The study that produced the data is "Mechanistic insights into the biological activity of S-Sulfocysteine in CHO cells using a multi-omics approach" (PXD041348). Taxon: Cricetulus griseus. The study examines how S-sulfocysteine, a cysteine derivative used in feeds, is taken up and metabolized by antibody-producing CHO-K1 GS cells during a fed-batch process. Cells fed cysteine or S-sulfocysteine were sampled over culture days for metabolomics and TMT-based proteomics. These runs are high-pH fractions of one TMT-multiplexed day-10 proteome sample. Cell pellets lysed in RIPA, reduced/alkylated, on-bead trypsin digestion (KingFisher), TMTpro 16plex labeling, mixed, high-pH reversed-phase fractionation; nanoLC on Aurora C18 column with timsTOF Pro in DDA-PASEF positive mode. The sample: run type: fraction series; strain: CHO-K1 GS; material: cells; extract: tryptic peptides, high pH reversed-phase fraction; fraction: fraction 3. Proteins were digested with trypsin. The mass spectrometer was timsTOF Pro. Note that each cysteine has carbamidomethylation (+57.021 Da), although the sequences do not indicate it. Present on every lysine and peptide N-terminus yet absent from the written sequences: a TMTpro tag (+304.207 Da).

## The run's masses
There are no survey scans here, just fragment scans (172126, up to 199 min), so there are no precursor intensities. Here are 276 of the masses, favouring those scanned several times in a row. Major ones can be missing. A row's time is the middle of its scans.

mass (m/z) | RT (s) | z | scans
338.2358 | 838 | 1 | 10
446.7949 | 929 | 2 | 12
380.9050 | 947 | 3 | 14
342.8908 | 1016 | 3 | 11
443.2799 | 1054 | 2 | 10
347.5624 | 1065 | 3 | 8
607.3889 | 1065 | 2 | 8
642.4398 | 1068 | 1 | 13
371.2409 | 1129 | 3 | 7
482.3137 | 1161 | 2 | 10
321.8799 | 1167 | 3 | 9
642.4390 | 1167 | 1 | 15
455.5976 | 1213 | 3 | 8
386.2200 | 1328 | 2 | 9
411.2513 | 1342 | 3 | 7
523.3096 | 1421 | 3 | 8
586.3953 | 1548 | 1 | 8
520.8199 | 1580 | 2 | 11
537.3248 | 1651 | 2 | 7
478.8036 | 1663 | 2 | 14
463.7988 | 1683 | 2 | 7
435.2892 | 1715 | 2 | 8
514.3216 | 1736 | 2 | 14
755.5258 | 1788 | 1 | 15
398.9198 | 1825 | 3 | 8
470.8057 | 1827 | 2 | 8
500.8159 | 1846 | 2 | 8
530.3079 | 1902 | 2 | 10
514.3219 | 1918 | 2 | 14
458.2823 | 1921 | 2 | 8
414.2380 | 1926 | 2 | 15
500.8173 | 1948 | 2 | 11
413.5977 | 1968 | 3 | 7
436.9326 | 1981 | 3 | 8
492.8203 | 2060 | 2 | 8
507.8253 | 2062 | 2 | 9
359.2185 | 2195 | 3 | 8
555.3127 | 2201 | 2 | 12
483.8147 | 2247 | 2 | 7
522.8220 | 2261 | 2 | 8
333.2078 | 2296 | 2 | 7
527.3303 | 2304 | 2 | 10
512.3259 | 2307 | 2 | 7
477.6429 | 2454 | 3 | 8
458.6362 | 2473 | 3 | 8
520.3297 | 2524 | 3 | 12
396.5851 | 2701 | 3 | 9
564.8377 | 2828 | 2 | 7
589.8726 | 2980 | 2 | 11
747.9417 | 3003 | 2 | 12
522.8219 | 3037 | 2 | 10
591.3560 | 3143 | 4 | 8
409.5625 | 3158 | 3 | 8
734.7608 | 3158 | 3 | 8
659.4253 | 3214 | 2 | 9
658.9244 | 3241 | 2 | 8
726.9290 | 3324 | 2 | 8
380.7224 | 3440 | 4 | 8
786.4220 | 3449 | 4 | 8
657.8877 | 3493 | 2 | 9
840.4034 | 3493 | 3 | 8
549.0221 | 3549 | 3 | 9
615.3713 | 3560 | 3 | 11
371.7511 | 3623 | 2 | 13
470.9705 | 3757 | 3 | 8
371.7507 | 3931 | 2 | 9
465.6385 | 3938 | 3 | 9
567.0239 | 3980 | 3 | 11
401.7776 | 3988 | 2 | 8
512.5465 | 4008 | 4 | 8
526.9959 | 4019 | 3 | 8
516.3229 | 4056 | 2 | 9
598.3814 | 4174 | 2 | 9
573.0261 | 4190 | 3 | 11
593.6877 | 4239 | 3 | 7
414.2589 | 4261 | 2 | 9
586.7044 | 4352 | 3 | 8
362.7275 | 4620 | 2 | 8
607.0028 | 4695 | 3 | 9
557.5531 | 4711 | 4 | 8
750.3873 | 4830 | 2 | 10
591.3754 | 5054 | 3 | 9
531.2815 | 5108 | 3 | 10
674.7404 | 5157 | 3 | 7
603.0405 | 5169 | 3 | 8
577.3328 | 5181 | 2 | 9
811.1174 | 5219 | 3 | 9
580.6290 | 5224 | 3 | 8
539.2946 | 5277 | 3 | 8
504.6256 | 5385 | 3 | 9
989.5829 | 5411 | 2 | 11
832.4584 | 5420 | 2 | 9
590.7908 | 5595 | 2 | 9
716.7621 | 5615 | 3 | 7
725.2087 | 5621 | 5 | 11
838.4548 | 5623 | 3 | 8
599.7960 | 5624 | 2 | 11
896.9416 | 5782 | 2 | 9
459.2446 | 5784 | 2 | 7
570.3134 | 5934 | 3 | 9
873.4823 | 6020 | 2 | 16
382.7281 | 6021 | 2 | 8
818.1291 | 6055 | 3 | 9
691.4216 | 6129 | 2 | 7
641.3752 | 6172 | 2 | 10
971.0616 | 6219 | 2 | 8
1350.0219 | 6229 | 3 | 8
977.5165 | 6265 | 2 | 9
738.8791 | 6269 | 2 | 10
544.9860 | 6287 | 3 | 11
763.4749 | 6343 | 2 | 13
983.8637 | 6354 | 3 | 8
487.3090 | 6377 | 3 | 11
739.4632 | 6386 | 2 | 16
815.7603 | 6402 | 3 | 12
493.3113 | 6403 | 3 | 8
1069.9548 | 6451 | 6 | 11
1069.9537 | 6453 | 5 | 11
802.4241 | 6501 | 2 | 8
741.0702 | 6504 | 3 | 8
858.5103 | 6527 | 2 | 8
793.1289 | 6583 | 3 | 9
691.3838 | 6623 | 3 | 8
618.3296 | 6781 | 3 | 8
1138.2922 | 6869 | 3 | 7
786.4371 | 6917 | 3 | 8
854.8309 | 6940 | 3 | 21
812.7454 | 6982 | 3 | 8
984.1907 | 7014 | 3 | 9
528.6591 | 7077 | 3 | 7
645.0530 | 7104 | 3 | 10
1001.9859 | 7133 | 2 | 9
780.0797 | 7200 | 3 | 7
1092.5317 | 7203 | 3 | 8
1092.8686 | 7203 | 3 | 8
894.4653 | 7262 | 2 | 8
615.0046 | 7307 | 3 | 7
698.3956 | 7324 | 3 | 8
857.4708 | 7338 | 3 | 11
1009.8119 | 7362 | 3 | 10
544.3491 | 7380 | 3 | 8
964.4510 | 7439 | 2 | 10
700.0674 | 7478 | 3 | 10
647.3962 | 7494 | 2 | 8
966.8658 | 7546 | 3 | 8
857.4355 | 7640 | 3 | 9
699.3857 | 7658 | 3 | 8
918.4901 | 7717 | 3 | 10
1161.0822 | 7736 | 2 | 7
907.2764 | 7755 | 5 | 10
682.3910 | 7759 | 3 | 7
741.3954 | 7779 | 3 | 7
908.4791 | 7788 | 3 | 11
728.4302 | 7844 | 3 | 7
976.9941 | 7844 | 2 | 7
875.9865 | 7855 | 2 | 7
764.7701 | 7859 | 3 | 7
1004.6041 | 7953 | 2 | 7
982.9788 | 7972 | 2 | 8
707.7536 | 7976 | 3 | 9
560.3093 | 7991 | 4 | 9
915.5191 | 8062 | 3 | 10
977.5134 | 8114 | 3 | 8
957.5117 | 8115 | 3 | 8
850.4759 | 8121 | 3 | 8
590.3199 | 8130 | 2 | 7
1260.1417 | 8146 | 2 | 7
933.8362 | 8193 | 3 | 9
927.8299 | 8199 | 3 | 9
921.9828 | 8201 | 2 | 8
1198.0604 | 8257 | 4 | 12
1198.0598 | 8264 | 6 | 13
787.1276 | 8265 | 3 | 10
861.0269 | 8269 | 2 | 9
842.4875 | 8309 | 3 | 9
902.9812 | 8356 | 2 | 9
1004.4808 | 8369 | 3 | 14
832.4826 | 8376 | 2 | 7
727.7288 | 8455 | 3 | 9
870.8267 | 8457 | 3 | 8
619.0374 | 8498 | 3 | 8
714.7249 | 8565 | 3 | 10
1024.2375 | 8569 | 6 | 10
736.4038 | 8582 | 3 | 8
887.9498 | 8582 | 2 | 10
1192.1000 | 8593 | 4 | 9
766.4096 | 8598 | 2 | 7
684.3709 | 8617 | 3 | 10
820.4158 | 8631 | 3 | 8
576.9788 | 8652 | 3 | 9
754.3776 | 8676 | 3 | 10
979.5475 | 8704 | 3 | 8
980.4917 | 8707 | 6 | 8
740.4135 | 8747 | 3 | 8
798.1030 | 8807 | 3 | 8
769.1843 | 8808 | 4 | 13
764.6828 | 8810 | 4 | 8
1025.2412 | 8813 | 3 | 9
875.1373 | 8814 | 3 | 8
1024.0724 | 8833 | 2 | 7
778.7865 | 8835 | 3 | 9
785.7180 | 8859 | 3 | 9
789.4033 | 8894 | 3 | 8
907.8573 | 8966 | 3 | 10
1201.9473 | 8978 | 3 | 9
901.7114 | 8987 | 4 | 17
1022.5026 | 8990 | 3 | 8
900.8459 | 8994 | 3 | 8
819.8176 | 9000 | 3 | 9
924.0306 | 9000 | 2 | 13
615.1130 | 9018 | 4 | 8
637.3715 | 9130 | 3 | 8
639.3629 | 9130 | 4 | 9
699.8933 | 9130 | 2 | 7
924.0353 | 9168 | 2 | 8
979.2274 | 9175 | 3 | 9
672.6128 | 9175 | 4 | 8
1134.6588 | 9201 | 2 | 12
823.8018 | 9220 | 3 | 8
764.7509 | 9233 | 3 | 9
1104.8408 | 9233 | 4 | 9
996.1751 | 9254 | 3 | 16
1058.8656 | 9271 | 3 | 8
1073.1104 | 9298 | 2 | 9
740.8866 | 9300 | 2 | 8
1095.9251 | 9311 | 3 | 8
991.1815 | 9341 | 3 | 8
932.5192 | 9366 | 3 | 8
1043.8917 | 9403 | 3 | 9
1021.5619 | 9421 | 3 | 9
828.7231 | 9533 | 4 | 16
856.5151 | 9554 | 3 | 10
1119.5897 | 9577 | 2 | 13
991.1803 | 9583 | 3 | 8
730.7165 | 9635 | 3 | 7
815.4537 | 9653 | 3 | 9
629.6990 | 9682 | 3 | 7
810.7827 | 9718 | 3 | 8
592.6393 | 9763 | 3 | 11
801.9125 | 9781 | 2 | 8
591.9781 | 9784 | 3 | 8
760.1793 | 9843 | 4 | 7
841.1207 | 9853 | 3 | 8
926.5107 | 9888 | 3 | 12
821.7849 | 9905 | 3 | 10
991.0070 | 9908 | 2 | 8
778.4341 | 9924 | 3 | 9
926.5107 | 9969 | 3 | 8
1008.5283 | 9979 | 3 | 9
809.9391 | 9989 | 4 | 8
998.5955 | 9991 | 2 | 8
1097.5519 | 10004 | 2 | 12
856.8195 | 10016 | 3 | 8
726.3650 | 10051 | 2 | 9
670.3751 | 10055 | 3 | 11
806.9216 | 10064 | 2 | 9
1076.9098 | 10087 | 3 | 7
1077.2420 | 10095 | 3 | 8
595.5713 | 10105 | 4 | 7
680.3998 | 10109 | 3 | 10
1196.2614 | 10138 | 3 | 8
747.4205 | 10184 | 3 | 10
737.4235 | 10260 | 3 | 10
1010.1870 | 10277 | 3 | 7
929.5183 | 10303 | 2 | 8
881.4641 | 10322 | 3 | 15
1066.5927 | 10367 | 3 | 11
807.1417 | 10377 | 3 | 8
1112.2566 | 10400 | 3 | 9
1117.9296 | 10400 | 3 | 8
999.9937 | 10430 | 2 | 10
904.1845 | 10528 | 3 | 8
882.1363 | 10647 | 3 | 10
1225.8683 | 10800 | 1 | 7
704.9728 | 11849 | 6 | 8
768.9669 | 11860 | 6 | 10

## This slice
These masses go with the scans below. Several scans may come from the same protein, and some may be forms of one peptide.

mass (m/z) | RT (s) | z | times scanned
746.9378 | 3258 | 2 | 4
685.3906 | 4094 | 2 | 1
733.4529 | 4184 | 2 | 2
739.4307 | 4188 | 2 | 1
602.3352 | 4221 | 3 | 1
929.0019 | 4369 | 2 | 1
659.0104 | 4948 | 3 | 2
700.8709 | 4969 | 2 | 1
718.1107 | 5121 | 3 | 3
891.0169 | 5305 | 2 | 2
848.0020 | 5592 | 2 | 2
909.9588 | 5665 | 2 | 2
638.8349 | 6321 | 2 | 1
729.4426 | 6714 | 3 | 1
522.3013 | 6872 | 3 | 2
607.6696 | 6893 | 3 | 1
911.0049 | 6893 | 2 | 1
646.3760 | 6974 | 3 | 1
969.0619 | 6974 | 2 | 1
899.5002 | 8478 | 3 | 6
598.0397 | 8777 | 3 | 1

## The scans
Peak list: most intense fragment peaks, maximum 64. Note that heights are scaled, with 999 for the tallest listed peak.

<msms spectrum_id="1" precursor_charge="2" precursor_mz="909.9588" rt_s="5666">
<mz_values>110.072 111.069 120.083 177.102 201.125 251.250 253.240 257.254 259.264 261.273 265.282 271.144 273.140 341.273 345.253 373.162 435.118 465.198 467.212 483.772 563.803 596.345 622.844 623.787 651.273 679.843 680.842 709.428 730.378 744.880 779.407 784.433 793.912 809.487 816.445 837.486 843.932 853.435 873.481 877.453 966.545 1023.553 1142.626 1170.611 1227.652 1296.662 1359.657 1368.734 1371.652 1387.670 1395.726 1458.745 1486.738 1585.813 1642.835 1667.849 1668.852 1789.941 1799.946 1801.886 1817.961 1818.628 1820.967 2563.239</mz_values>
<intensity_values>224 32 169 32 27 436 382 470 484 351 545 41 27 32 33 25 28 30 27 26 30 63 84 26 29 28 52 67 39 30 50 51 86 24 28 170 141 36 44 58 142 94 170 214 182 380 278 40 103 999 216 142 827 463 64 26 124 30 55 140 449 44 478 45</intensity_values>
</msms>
Explained peaks:
mz,ion
596.345,b3
709.428,b4
837.486,b5
1023.553,b7
1170.611,b8
1227.652,b9
1387.670,b10
1486.738,b11
1585.813,b12
843.932,b13++
1668.852,b13-H2O
809.487,a5
1142.626,a8
1458.745,a11
110.072,immonium H
120.083,immonium F
Interpretation: PGHLQEGFGCVVTN [99%]
Source protein: Plasminogen activator inhibitor 1 RNA-binding protein isoform X2 (Serbp1, A0A8C2MCV4)

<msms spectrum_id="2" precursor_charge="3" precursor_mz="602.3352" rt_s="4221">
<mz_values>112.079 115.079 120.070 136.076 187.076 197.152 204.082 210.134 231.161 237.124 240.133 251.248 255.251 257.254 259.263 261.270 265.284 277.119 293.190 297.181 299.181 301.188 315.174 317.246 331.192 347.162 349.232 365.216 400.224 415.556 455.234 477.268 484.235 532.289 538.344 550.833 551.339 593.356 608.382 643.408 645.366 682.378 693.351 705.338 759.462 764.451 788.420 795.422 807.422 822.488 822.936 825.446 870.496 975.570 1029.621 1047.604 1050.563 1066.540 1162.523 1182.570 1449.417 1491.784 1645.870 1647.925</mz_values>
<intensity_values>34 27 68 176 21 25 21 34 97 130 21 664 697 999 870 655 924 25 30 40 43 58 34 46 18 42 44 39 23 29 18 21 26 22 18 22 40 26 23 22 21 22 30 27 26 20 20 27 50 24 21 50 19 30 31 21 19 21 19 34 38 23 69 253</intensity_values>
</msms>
Explained peaks:
mz,ion
705.338,y5
1029.621,b3
550.833,b4++
807.422,b8-NH3++
136.076,immonium Y
Interpretation: YKEALEQCR [85%]
Source protein: Antigen peptide transporter 2 (I79_013187, G3HQT1)

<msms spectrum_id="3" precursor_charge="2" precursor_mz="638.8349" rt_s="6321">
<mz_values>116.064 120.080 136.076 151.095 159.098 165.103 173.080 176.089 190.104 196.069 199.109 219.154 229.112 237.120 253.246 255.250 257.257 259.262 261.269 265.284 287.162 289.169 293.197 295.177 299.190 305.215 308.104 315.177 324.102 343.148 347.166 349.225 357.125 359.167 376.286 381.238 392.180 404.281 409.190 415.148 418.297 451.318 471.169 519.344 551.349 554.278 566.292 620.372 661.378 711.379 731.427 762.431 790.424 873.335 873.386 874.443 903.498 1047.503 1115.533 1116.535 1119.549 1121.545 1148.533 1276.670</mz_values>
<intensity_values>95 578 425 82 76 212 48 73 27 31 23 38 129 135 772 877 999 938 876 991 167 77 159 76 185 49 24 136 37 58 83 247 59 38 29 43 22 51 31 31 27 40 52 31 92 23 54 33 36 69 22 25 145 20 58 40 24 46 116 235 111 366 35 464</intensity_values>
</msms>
Explained peaks:
mz,ion
566.292,y4
873.386,y6
404.281,b1
551.349,b2
711.379,b3
874.443,b4
376.286,a1
1276.670,p
120.080,immonium F
136.076,immonium Y
305.215,whole tag
Interpretation: VFCYIDR [90%]
Source protein: Antigen peptide transporter 2 (I79_013187, G3HQT1)

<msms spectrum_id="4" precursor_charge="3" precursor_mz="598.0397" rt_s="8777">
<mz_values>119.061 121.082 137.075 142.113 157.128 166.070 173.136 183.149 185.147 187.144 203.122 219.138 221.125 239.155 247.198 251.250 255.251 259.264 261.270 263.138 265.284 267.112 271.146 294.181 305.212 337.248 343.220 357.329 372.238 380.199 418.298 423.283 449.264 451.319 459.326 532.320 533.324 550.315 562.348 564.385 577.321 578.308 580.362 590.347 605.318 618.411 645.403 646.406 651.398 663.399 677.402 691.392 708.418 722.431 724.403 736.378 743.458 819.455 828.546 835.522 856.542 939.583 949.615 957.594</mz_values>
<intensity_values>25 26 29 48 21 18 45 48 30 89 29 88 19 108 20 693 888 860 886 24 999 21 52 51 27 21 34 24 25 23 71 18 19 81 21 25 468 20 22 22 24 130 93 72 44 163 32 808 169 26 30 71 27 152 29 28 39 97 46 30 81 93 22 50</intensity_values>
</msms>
Explained peaks:
mz,ion
451.319,y1
580.362,y2
651.398,y3
722.431,y4
835.522,y5
418.298,b1
533.324,b2
646.406,b3
743.458,b4
856.542,b5
957.594,b6
562.348,y2-H2O
939.583,b6-H2O
618.411,a3
828.546,a5
305.212,whole tag
Interpretation: LDLPLTIAAEK [99%]
Source protein: Antigen peptide transporter 2 (I79_013187, G3HQT1)

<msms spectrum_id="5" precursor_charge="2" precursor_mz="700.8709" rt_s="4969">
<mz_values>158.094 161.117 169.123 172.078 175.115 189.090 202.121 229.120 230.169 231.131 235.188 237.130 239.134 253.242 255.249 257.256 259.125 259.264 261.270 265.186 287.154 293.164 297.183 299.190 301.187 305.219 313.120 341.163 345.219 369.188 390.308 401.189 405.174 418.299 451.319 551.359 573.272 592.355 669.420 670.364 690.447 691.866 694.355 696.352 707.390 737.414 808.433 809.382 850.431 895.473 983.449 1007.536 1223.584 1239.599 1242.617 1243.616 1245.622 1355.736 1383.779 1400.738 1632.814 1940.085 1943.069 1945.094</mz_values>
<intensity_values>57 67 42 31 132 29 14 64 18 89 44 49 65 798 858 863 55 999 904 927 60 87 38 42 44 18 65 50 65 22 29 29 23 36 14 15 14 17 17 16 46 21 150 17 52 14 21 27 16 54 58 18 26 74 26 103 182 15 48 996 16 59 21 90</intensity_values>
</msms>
Explained peaks:
mz,ion
694.355,y6
809.382,y7
983.449,y9
418.299,b1
707.390,b4
808.433,b5
895.473,b6
158.094,y1-NH3
390.308,a1
691.866,p-H2O++
1400.738,p
Interpretation: LSSDTSLMSR [90%]
Source protein: Antigen peptide transporter 2 (I79_013187, G3HQT1)

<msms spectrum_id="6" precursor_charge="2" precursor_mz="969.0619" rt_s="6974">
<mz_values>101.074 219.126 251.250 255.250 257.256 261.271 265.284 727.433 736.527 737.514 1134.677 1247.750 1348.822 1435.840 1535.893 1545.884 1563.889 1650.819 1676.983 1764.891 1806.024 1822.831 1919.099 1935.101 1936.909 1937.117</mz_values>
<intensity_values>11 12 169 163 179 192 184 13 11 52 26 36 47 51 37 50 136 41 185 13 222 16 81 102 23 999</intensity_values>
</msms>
Explained peaks:
mz,ion
737.514,b1
1134.677,b5
1247.750,b6
1348.822,b7
1435.840,b8
1563.889,b9
1676.983,b10
1806.024,b11
1545.884,b9-H2O
1535.893,a9
1937.117,p
Interpretation: KPANDITSQLEI [99%]
Source protein: Plasminogen activator inhibitor 1 RNA-binding protein isoform X2 (Serbp1, A0A8C2MCV4)

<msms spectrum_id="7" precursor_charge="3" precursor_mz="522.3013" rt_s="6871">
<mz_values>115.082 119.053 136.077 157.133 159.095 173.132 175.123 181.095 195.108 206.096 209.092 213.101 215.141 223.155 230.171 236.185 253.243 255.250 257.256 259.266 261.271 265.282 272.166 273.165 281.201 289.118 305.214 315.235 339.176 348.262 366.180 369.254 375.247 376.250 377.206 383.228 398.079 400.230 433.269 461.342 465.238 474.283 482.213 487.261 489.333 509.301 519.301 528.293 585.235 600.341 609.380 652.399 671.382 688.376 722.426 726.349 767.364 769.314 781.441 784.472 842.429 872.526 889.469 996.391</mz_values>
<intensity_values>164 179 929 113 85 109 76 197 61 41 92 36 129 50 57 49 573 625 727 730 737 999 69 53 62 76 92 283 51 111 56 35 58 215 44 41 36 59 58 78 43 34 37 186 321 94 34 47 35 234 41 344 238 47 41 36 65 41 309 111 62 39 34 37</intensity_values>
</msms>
Explained peaks:
mz,ion
400.230,y3
487.261,y4
600.341,y5
671.382,y6
784.472,y7
376.250,b1
489.333,b2
652.399,b3
781.441,b4
461.342,a2
136.077,immonium Y
305.214,whole tag
Interpretation: AIYELAISQPR [90%]
Source protein: Crooked neck-like protein 1 (Crnkl1, G3GVV2)

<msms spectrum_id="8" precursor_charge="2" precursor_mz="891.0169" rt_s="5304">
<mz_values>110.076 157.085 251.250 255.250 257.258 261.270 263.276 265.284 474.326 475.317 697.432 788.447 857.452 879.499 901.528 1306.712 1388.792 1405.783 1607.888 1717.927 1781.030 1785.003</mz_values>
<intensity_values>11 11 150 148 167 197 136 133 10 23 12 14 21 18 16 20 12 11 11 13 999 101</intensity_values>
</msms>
Explained peaks:
mz,ion
1306.712,y10
1405.783,y11
475.317,b2
788.447,b5
901.528,b6
1781.030,p
Interpretation: AVPSELPSASSK [90%]
Source protein: Transcription initiation factor IIE subunit beta (Gtf2e2, G3H610)

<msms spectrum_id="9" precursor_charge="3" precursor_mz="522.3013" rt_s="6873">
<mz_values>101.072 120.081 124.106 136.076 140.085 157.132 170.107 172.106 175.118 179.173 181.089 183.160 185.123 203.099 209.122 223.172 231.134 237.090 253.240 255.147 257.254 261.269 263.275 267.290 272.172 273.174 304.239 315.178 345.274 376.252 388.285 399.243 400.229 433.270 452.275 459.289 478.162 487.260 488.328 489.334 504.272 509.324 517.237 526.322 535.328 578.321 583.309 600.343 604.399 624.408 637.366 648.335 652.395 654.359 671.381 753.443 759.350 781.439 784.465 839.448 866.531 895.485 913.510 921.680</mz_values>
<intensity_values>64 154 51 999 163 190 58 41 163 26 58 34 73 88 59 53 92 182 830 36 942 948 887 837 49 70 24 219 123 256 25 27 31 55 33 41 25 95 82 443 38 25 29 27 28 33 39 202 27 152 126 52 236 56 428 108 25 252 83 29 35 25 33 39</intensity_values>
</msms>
The same precursor as scan 7 and at about the same time. Shared peaks include scan 7's b2, b3, b4, y3, y4, y5, y6 and y7.
Explained peaks:
mz,ion
175.118,y1
272.172,y2
400.229,y3
487.260,y4
600.343,y5
671.381,y6
784.465,y7
913.510,y8
376.252,b1
489.334,b2
652.395,b3
781.439,b4
255.147,y2-NH3
654.359,y6-NH3
624.408,a3
753.443,a4
101.072,immonium Q
136.076,immonium Y
Interpretation: AIYELAISQPR [90%]
Source protein: Crooked neck-like protein 1 (Crnkl1, G3GVV2)

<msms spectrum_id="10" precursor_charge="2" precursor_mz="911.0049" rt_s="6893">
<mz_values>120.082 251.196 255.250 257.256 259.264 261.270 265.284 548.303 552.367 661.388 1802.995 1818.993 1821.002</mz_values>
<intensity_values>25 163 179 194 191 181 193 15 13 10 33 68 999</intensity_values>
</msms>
Explained peaks:
mz,ion
552.367,y2
548.303,b2
661.388,b3
1821.002,p
120.082,immonium F
Interpretation: QDLGFFQETK [90%]
Source protein: Antigen peptide transporter 2 (I79_013187, G3HQT1)

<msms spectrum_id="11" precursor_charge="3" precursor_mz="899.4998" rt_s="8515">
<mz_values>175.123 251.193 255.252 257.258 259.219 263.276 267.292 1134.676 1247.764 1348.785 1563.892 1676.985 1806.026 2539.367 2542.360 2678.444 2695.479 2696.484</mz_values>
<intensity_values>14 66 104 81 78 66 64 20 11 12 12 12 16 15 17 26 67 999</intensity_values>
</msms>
Against scan 6, the neutral mass is about 759.37 Da heavier. Shared peaks include that scan's b5, b6, b9, b10 and b11.
Explained peaks:
mz,ion
1134.676,b5
1247.764,b6
1563.892,b9
1676.985,b10
1806.026,b11
2696.484,p
Interpretation: KPANDITSQLEINFGDLGR [90%]
Source protein: Plasminogen activator inhibitor 1 RNA-binding protein isoform X2 (Serbp1, A0A8C2MCV4)

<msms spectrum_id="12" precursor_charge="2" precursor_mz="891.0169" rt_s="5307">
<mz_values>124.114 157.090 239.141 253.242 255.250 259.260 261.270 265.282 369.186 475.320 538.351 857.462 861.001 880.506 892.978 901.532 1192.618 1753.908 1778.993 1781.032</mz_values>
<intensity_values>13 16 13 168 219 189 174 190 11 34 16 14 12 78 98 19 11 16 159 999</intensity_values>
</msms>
Explained peaks:
mz,ion
538.351,y2
880.506,y6
475.320,b2
901.532,b6
1192.618,y9-NH3
1781.032,p
Interpretation: AVPSELPSASSK [90%]
Source protein: Transcription initiation factor IIE subunit beta (Gtf2e2, G3H610)

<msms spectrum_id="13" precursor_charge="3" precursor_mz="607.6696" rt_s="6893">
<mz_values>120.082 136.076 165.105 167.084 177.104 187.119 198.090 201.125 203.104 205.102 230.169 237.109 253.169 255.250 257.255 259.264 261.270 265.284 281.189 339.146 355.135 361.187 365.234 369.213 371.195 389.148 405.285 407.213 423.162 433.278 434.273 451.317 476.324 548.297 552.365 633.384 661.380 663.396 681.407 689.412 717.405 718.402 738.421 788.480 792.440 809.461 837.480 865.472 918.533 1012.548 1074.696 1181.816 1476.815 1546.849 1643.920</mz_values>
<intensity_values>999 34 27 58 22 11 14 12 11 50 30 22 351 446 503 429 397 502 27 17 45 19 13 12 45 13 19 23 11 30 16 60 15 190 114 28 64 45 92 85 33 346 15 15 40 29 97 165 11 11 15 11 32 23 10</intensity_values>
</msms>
The same neutral mass as scan 10, in a different charge state and at about the same time. The peaks in common include that scan's b2, b3 and y2.
Explained peaks:
mz,ion
451.317,y1
552.365,y2
681.407,y3
809.461,y4
548.297,b2
661.380,b3
718.402,b4
865.472,b5
663.396,y3-H2O
792.440,y4-NH3
633.384,a3
837.480,a5
120.082,immonium F
Interpretation: QDLGFFQETK [99%]
Source protein: Antigen peptide transporter 2 (I79_013187, G3HQT1)

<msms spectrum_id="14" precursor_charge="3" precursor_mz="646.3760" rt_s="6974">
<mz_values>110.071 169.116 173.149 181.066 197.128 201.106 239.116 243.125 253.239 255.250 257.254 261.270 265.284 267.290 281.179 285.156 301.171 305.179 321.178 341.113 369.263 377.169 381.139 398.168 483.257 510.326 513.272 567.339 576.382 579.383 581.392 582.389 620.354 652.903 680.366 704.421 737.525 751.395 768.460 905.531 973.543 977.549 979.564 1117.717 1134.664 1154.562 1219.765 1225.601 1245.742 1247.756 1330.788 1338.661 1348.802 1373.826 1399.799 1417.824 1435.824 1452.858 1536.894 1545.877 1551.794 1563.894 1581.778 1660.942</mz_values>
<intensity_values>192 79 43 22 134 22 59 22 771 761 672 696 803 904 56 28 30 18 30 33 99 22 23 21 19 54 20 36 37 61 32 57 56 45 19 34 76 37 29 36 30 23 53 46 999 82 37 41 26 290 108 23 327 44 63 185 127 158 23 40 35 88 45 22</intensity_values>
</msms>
The same neutral mass as scan 6, in a different charge state and at about the same time. The peaks in common include that scan's b1, b5, b6, b7, b8 and b9.
Explained peaks:
mz,ion
737.525,b1
369.263,b1++
510.326,b4++
1134.664,b5
1247.756,b6
1348.802,b7
1435.824,b8
1563.894,b9
1330.788,b7-H2O
1417.824,b8-H2O
1545.877,b9-H2O
1219.765,a6
398.168,internal PAND
Interpretation: KPANDITSQLEI [98%]
Source protein: Plasminogen activator inhibitor 1 RNA-binding protein isoform X2 (Serbp1, A0A8C2MCV4)

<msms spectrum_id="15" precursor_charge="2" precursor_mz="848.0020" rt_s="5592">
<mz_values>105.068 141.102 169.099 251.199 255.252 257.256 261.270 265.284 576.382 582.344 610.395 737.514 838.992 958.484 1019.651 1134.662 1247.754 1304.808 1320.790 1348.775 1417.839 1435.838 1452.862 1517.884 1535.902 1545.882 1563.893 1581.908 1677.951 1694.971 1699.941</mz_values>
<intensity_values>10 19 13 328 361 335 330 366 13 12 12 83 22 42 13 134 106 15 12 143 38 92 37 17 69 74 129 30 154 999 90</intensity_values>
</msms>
Against scan 14, the neutral mass is about 242.12 Da lighter. The peaks in common include scan 14's b1, b5, b6, b8 and b9.
Explained peaks:
mz,ion
958.484,y9
737.514,b1
1019.651,b4
1134.662,b5
1247.754,b6
1435.838,b8
1563.893,b9
1417.839,b8-H2O
1545.882,b9-H2O
1535.902,a9
838.992,p-H2O++
Interpretation: KPANDITSQL [99%]
Source protein: Plasminogen activator inhibitor 1 RNA-binding protein isoform X2 (Serbp1, A0A8C2MCV4)

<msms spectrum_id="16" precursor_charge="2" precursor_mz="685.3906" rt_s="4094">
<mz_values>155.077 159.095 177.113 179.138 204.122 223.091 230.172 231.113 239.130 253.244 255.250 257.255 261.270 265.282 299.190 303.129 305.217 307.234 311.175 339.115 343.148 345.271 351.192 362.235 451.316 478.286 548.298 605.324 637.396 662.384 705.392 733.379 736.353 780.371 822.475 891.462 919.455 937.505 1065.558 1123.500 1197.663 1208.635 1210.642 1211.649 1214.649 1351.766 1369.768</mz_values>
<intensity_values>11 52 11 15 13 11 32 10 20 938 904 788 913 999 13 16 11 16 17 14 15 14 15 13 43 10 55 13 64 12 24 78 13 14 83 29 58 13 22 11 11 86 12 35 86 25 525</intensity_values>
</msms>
Explained peaks:
mz,ion
451.316,y1
637.396,y2
822.475,y4
937.505,y5
362.235,b1
548.298,b3
605.324,b4
733.379,b5
919.455,b6
891.462,a6
1369.768,p
Interpretation: GADGQWK [85%]
Source protein: Plasminogen activator inhibitor 1 RNA-binding protein isoform X2 (Serbp1, A0A8C2MCV4)

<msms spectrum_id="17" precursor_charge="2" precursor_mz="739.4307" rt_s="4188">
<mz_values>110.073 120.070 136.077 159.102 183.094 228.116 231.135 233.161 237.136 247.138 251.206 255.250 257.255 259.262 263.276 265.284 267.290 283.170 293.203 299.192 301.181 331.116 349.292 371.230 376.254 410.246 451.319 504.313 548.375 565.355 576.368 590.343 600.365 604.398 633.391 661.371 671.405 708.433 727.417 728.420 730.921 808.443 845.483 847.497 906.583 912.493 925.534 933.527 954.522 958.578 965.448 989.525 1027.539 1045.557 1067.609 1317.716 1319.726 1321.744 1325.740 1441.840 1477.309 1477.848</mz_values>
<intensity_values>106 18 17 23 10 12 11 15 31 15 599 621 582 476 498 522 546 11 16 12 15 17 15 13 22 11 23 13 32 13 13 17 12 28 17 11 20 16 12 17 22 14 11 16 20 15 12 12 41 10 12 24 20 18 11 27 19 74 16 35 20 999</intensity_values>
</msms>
Explained peaks:
mz,ion
451.319,y1
671.405,y3
989.525,y7
376.254,b1
576.368,b3
633.391,b4
1027.539,b8
548.375,a3
730.921,p-NH3++
1477.848,p
136.077,immonium Y
Interpretation: ALSGSSGYK [90%]
Source protein: Transcription initiation factor IIE subunit beta (Gtf2e2, G3H610)

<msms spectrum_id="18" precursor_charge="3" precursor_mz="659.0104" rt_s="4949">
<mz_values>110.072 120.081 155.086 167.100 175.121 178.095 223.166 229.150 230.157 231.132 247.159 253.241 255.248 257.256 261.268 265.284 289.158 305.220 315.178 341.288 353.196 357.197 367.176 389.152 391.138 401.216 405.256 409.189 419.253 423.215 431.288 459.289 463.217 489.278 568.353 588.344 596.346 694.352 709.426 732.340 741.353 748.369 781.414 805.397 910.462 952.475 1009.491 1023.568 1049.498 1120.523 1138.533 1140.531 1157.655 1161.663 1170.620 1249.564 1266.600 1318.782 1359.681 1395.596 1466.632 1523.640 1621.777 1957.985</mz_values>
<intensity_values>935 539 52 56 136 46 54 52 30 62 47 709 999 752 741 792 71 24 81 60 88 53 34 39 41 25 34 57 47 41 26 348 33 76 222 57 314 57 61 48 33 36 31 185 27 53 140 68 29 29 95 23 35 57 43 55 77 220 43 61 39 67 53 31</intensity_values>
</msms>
Compared with scan 1, the neutral mass is about 156.11 Da heavier. The peaks in common include that scan's b3, b4, b7 and b8.
Explained peaks:
mz,ion
175.121,y1
289.158,y2
489.278,y4
588.344,y5
748.369,y6
805.397,y7
952.475,y8
1009.491,y9
1138.533,y10
1266.600,y11
459.289,b2
596.346,b3
709.426,b4
419.253,b5++
1023.568,b7
1170.620,b8
694.352,b10++
1120.523,y10-H2O
1249.564,y11-NH3
431.288,a2
568.353,a3
110.072,immonium H
120.081,immonium F
Interpretation: PGHLQEGFGCVVTNR [99%]
Source protein: Plasminogen activator inhibitor 1 RNA-binding protein isoform X2 (Serbp1, A0A8C2MCV4)

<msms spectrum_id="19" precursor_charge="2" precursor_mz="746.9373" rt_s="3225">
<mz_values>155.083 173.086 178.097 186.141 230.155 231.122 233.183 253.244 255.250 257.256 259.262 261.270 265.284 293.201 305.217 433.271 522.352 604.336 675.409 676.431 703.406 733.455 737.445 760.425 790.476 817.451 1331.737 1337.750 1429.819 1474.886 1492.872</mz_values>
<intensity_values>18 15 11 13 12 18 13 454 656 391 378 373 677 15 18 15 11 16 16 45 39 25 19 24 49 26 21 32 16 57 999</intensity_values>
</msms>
Explained peaks:
mz,ion
522.352,y2
676.431,y4
733.455,y5
790.476,y6
433.271,b2
604.336,b5
703.406,b6
760.425,b7
817.451,b8
675.409,a6
1492.872,p
305.217,whole tag
Interpretation: AGGGGVGGPGAK [90%]
Source protein: Plasminogen activator inhibitor 1 RNA-binding protein isoform X2 (Serbp1, A0A8C2MCV4)

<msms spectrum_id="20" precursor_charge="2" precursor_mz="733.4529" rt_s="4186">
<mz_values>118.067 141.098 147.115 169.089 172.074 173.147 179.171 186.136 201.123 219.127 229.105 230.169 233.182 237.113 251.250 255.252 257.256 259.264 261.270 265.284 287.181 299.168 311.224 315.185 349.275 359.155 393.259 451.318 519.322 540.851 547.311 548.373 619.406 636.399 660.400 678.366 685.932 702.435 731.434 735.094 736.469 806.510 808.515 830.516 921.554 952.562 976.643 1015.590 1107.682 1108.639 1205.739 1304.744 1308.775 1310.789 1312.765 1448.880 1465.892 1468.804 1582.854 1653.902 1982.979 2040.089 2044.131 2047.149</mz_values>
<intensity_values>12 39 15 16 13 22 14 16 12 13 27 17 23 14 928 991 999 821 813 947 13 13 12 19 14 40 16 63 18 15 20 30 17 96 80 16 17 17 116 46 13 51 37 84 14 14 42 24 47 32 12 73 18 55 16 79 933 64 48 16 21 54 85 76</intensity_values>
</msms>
Explained peaks:
mz,ion
451.318,y1
636.399,y3
806.510,y5
547.311,b3
660.400,b4
731.434,b5
830.516,b6
1015.590,b8
519.322,a3
1465.892,p
Interpretation: GGQLAVGQK [85%]
Source protein: Antigen peptide transporter 2 (I79_013187, G3HQT1)

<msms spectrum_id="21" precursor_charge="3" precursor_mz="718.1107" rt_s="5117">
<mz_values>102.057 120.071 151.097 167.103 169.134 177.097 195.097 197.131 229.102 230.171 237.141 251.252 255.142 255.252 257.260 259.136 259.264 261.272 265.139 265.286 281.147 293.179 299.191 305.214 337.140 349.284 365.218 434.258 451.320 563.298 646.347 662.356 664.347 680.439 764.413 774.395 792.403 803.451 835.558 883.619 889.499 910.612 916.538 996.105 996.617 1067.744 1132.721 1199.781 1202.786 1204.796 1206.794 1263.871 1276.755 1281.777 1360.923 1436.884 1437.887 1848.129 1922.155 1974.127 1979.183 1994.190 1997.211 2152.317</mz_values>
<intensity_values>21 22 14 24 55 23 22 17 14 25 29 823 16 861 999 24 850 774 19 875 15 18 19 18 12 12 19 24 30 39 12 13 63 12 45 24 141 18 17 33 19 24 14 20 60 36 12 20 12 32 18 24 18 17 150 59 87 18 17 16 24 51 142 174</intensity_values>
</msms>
Explained peaks:
mz,ion
451.320,y1
883.619,y2
1067.744,y4
1263.871,y6
1360.923,y7
434.258,b1
563.298,b2
664.347,b3
792.403,b4
646.347,b3-H2O
774.395,b4-H2O
764.413,a4
2152.317,p
305.214,whole tag
Interpretation: EETQPPVALKK [90%]
Source protein: Plasminogen activator inhibitor 1 RNA-binding protein isoform X2 (Serbp1, A0A8C2MCV4)

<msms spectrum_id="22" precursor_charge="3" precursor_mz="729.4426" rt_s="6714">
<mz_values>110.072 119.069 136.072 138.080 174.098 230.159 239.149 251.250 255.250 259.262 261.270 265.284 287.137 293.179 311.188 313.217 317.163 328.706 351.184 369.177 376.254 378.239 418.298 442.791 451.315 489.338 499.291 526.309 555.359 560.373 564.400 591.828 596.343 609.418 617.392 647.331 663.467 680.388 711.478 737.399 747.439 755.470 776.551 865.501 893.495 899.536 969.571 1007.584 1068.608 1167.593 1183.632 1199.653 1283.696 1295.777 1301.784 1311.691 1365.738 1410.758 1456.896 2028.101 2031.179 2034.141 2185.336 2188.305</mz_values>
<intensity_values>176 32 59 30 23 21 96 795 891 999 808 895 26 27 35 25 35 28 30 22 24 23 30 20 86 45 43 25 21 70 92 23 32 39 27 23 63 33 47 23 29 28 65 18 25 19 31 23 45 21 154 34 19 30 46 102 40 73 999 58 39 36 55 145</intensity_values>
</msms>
Explained peaks:
mz,ion
451.315,y1
564.400,y2
663.467,y3
776.551,y4
418.298,b1
555.359,b2
328.706,b3++
755.470,b4
378.239,b4++
499.291,b6++
1068.608,b7
1183.632,b8
1311.691,b9
1410.758,b10
1283.696,a9
110.072,immonium H
Interpretation: LHTVQNADQVLVLK [90%]
Source protein: Antigen peptide transporter 2 (I79_013187, G3HQT1)

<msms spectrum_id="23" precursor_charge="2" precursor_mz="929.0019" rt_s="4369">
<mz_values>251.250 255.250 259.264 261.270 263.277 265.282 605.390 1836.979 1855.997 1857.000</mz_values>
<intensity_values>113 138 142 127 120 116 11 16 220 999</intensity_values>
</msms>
Explained peaks:
mz,ion
605.390,y3
1857.000,p
Interpretation: QGISSMQESGPK [60%]
Source protein: Transcription initiation factor IIE subunit beta (Gtf2e2, G3H610), if the peptide is right

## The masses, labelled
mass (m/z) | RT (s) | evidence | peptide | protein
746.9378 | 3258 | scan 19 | AGGGGVGGPGAK | Serbp1
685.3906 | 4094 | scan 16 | GADGQWK | Serbp1
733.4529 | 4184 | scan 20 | GGQLAVGQK | Antigen peptide transporter 2 (G3HQT1)
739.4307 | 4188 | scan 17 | ALSGSSGYK | Gtf2e2
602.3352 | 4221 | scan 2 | YKEALEQCR | Antigen peptide transporter 2 (G3HQT1)
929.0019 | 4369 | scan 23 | QGISSMQESGPK (uncertain) | Gtf2e2, if the peptide is right
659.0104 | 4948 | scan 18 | PGHLQEGFGCVVTNR | Serbp1
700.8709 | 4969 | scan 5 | LSSDTSLMSR | Antigen peptide transporter 2 (G3HQT1)
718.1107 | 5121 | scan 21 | EETQPPVALKK | Serbp1
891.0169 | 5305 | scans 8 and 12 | AVPSELPSASSK | Gtf2e2
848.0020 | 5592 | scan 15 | KPANDITSQL | Serbp1
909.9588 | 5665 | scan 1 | PGHLQEGFGCVVTN | Serbp1
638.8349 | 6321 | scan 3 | VFCYIDR | Antigen peptide transporter 2 (G3HQT1)
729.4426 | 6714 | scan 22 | LHTVQNADQVLVLK | Antigen peptide transporter 2 (G3HQT1)
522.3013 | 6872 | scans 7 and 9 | AIYELAISQPR | Crnkl1
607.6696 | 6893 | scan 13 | QDLGFFQETK | Antigen peptide transporter 2 (G3HQT1)
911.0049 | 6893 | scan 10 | QDLGFFQETK | Antigen peptide transporter 2 (G3HQT1)
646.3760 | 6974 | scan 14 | KPANDITSQLEI | Serbp1
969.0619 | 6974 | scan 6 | KPANDITSQLEI | Serbp1
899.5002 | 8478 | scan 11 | KPANDITSQLEINFGDLGR | Serbp1
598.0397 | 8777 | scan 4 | LDLPLTIAAEK | Antigen peptide transporter 2 (G3HQT1)

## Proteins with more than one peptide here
- Scans 1, 6, 11, 14, 15, 16, 18, 19 and 21: 8 peptides of Plasminogen activator inhibitor 1 RNA-binding protein isoform X2 (Serbp1, A0A8C2MCV4). These scans cover residues 2-16, 41-52, 93-103, 313-319 and 345-363 of its 407 residues.
- Scans 2, 3, 4, 5, 10, 13, 20 and 22: 7 peptides of Antigen peptide transporter 2 (I79_013187, G3HQT1). These scans cover residues 236-245, 253-262, 298-308, 355-363, 443-449, 604-612 and 663-676 of its 703 residues.
- Scans 8, 12 and 17: 2 peptides of Transcription initiation factor IIE subunit beta (Gtf2e2, G3H610). These scans cover residues 26-37 and 66-74 of its 291 residues. Scan 23 may belong here too.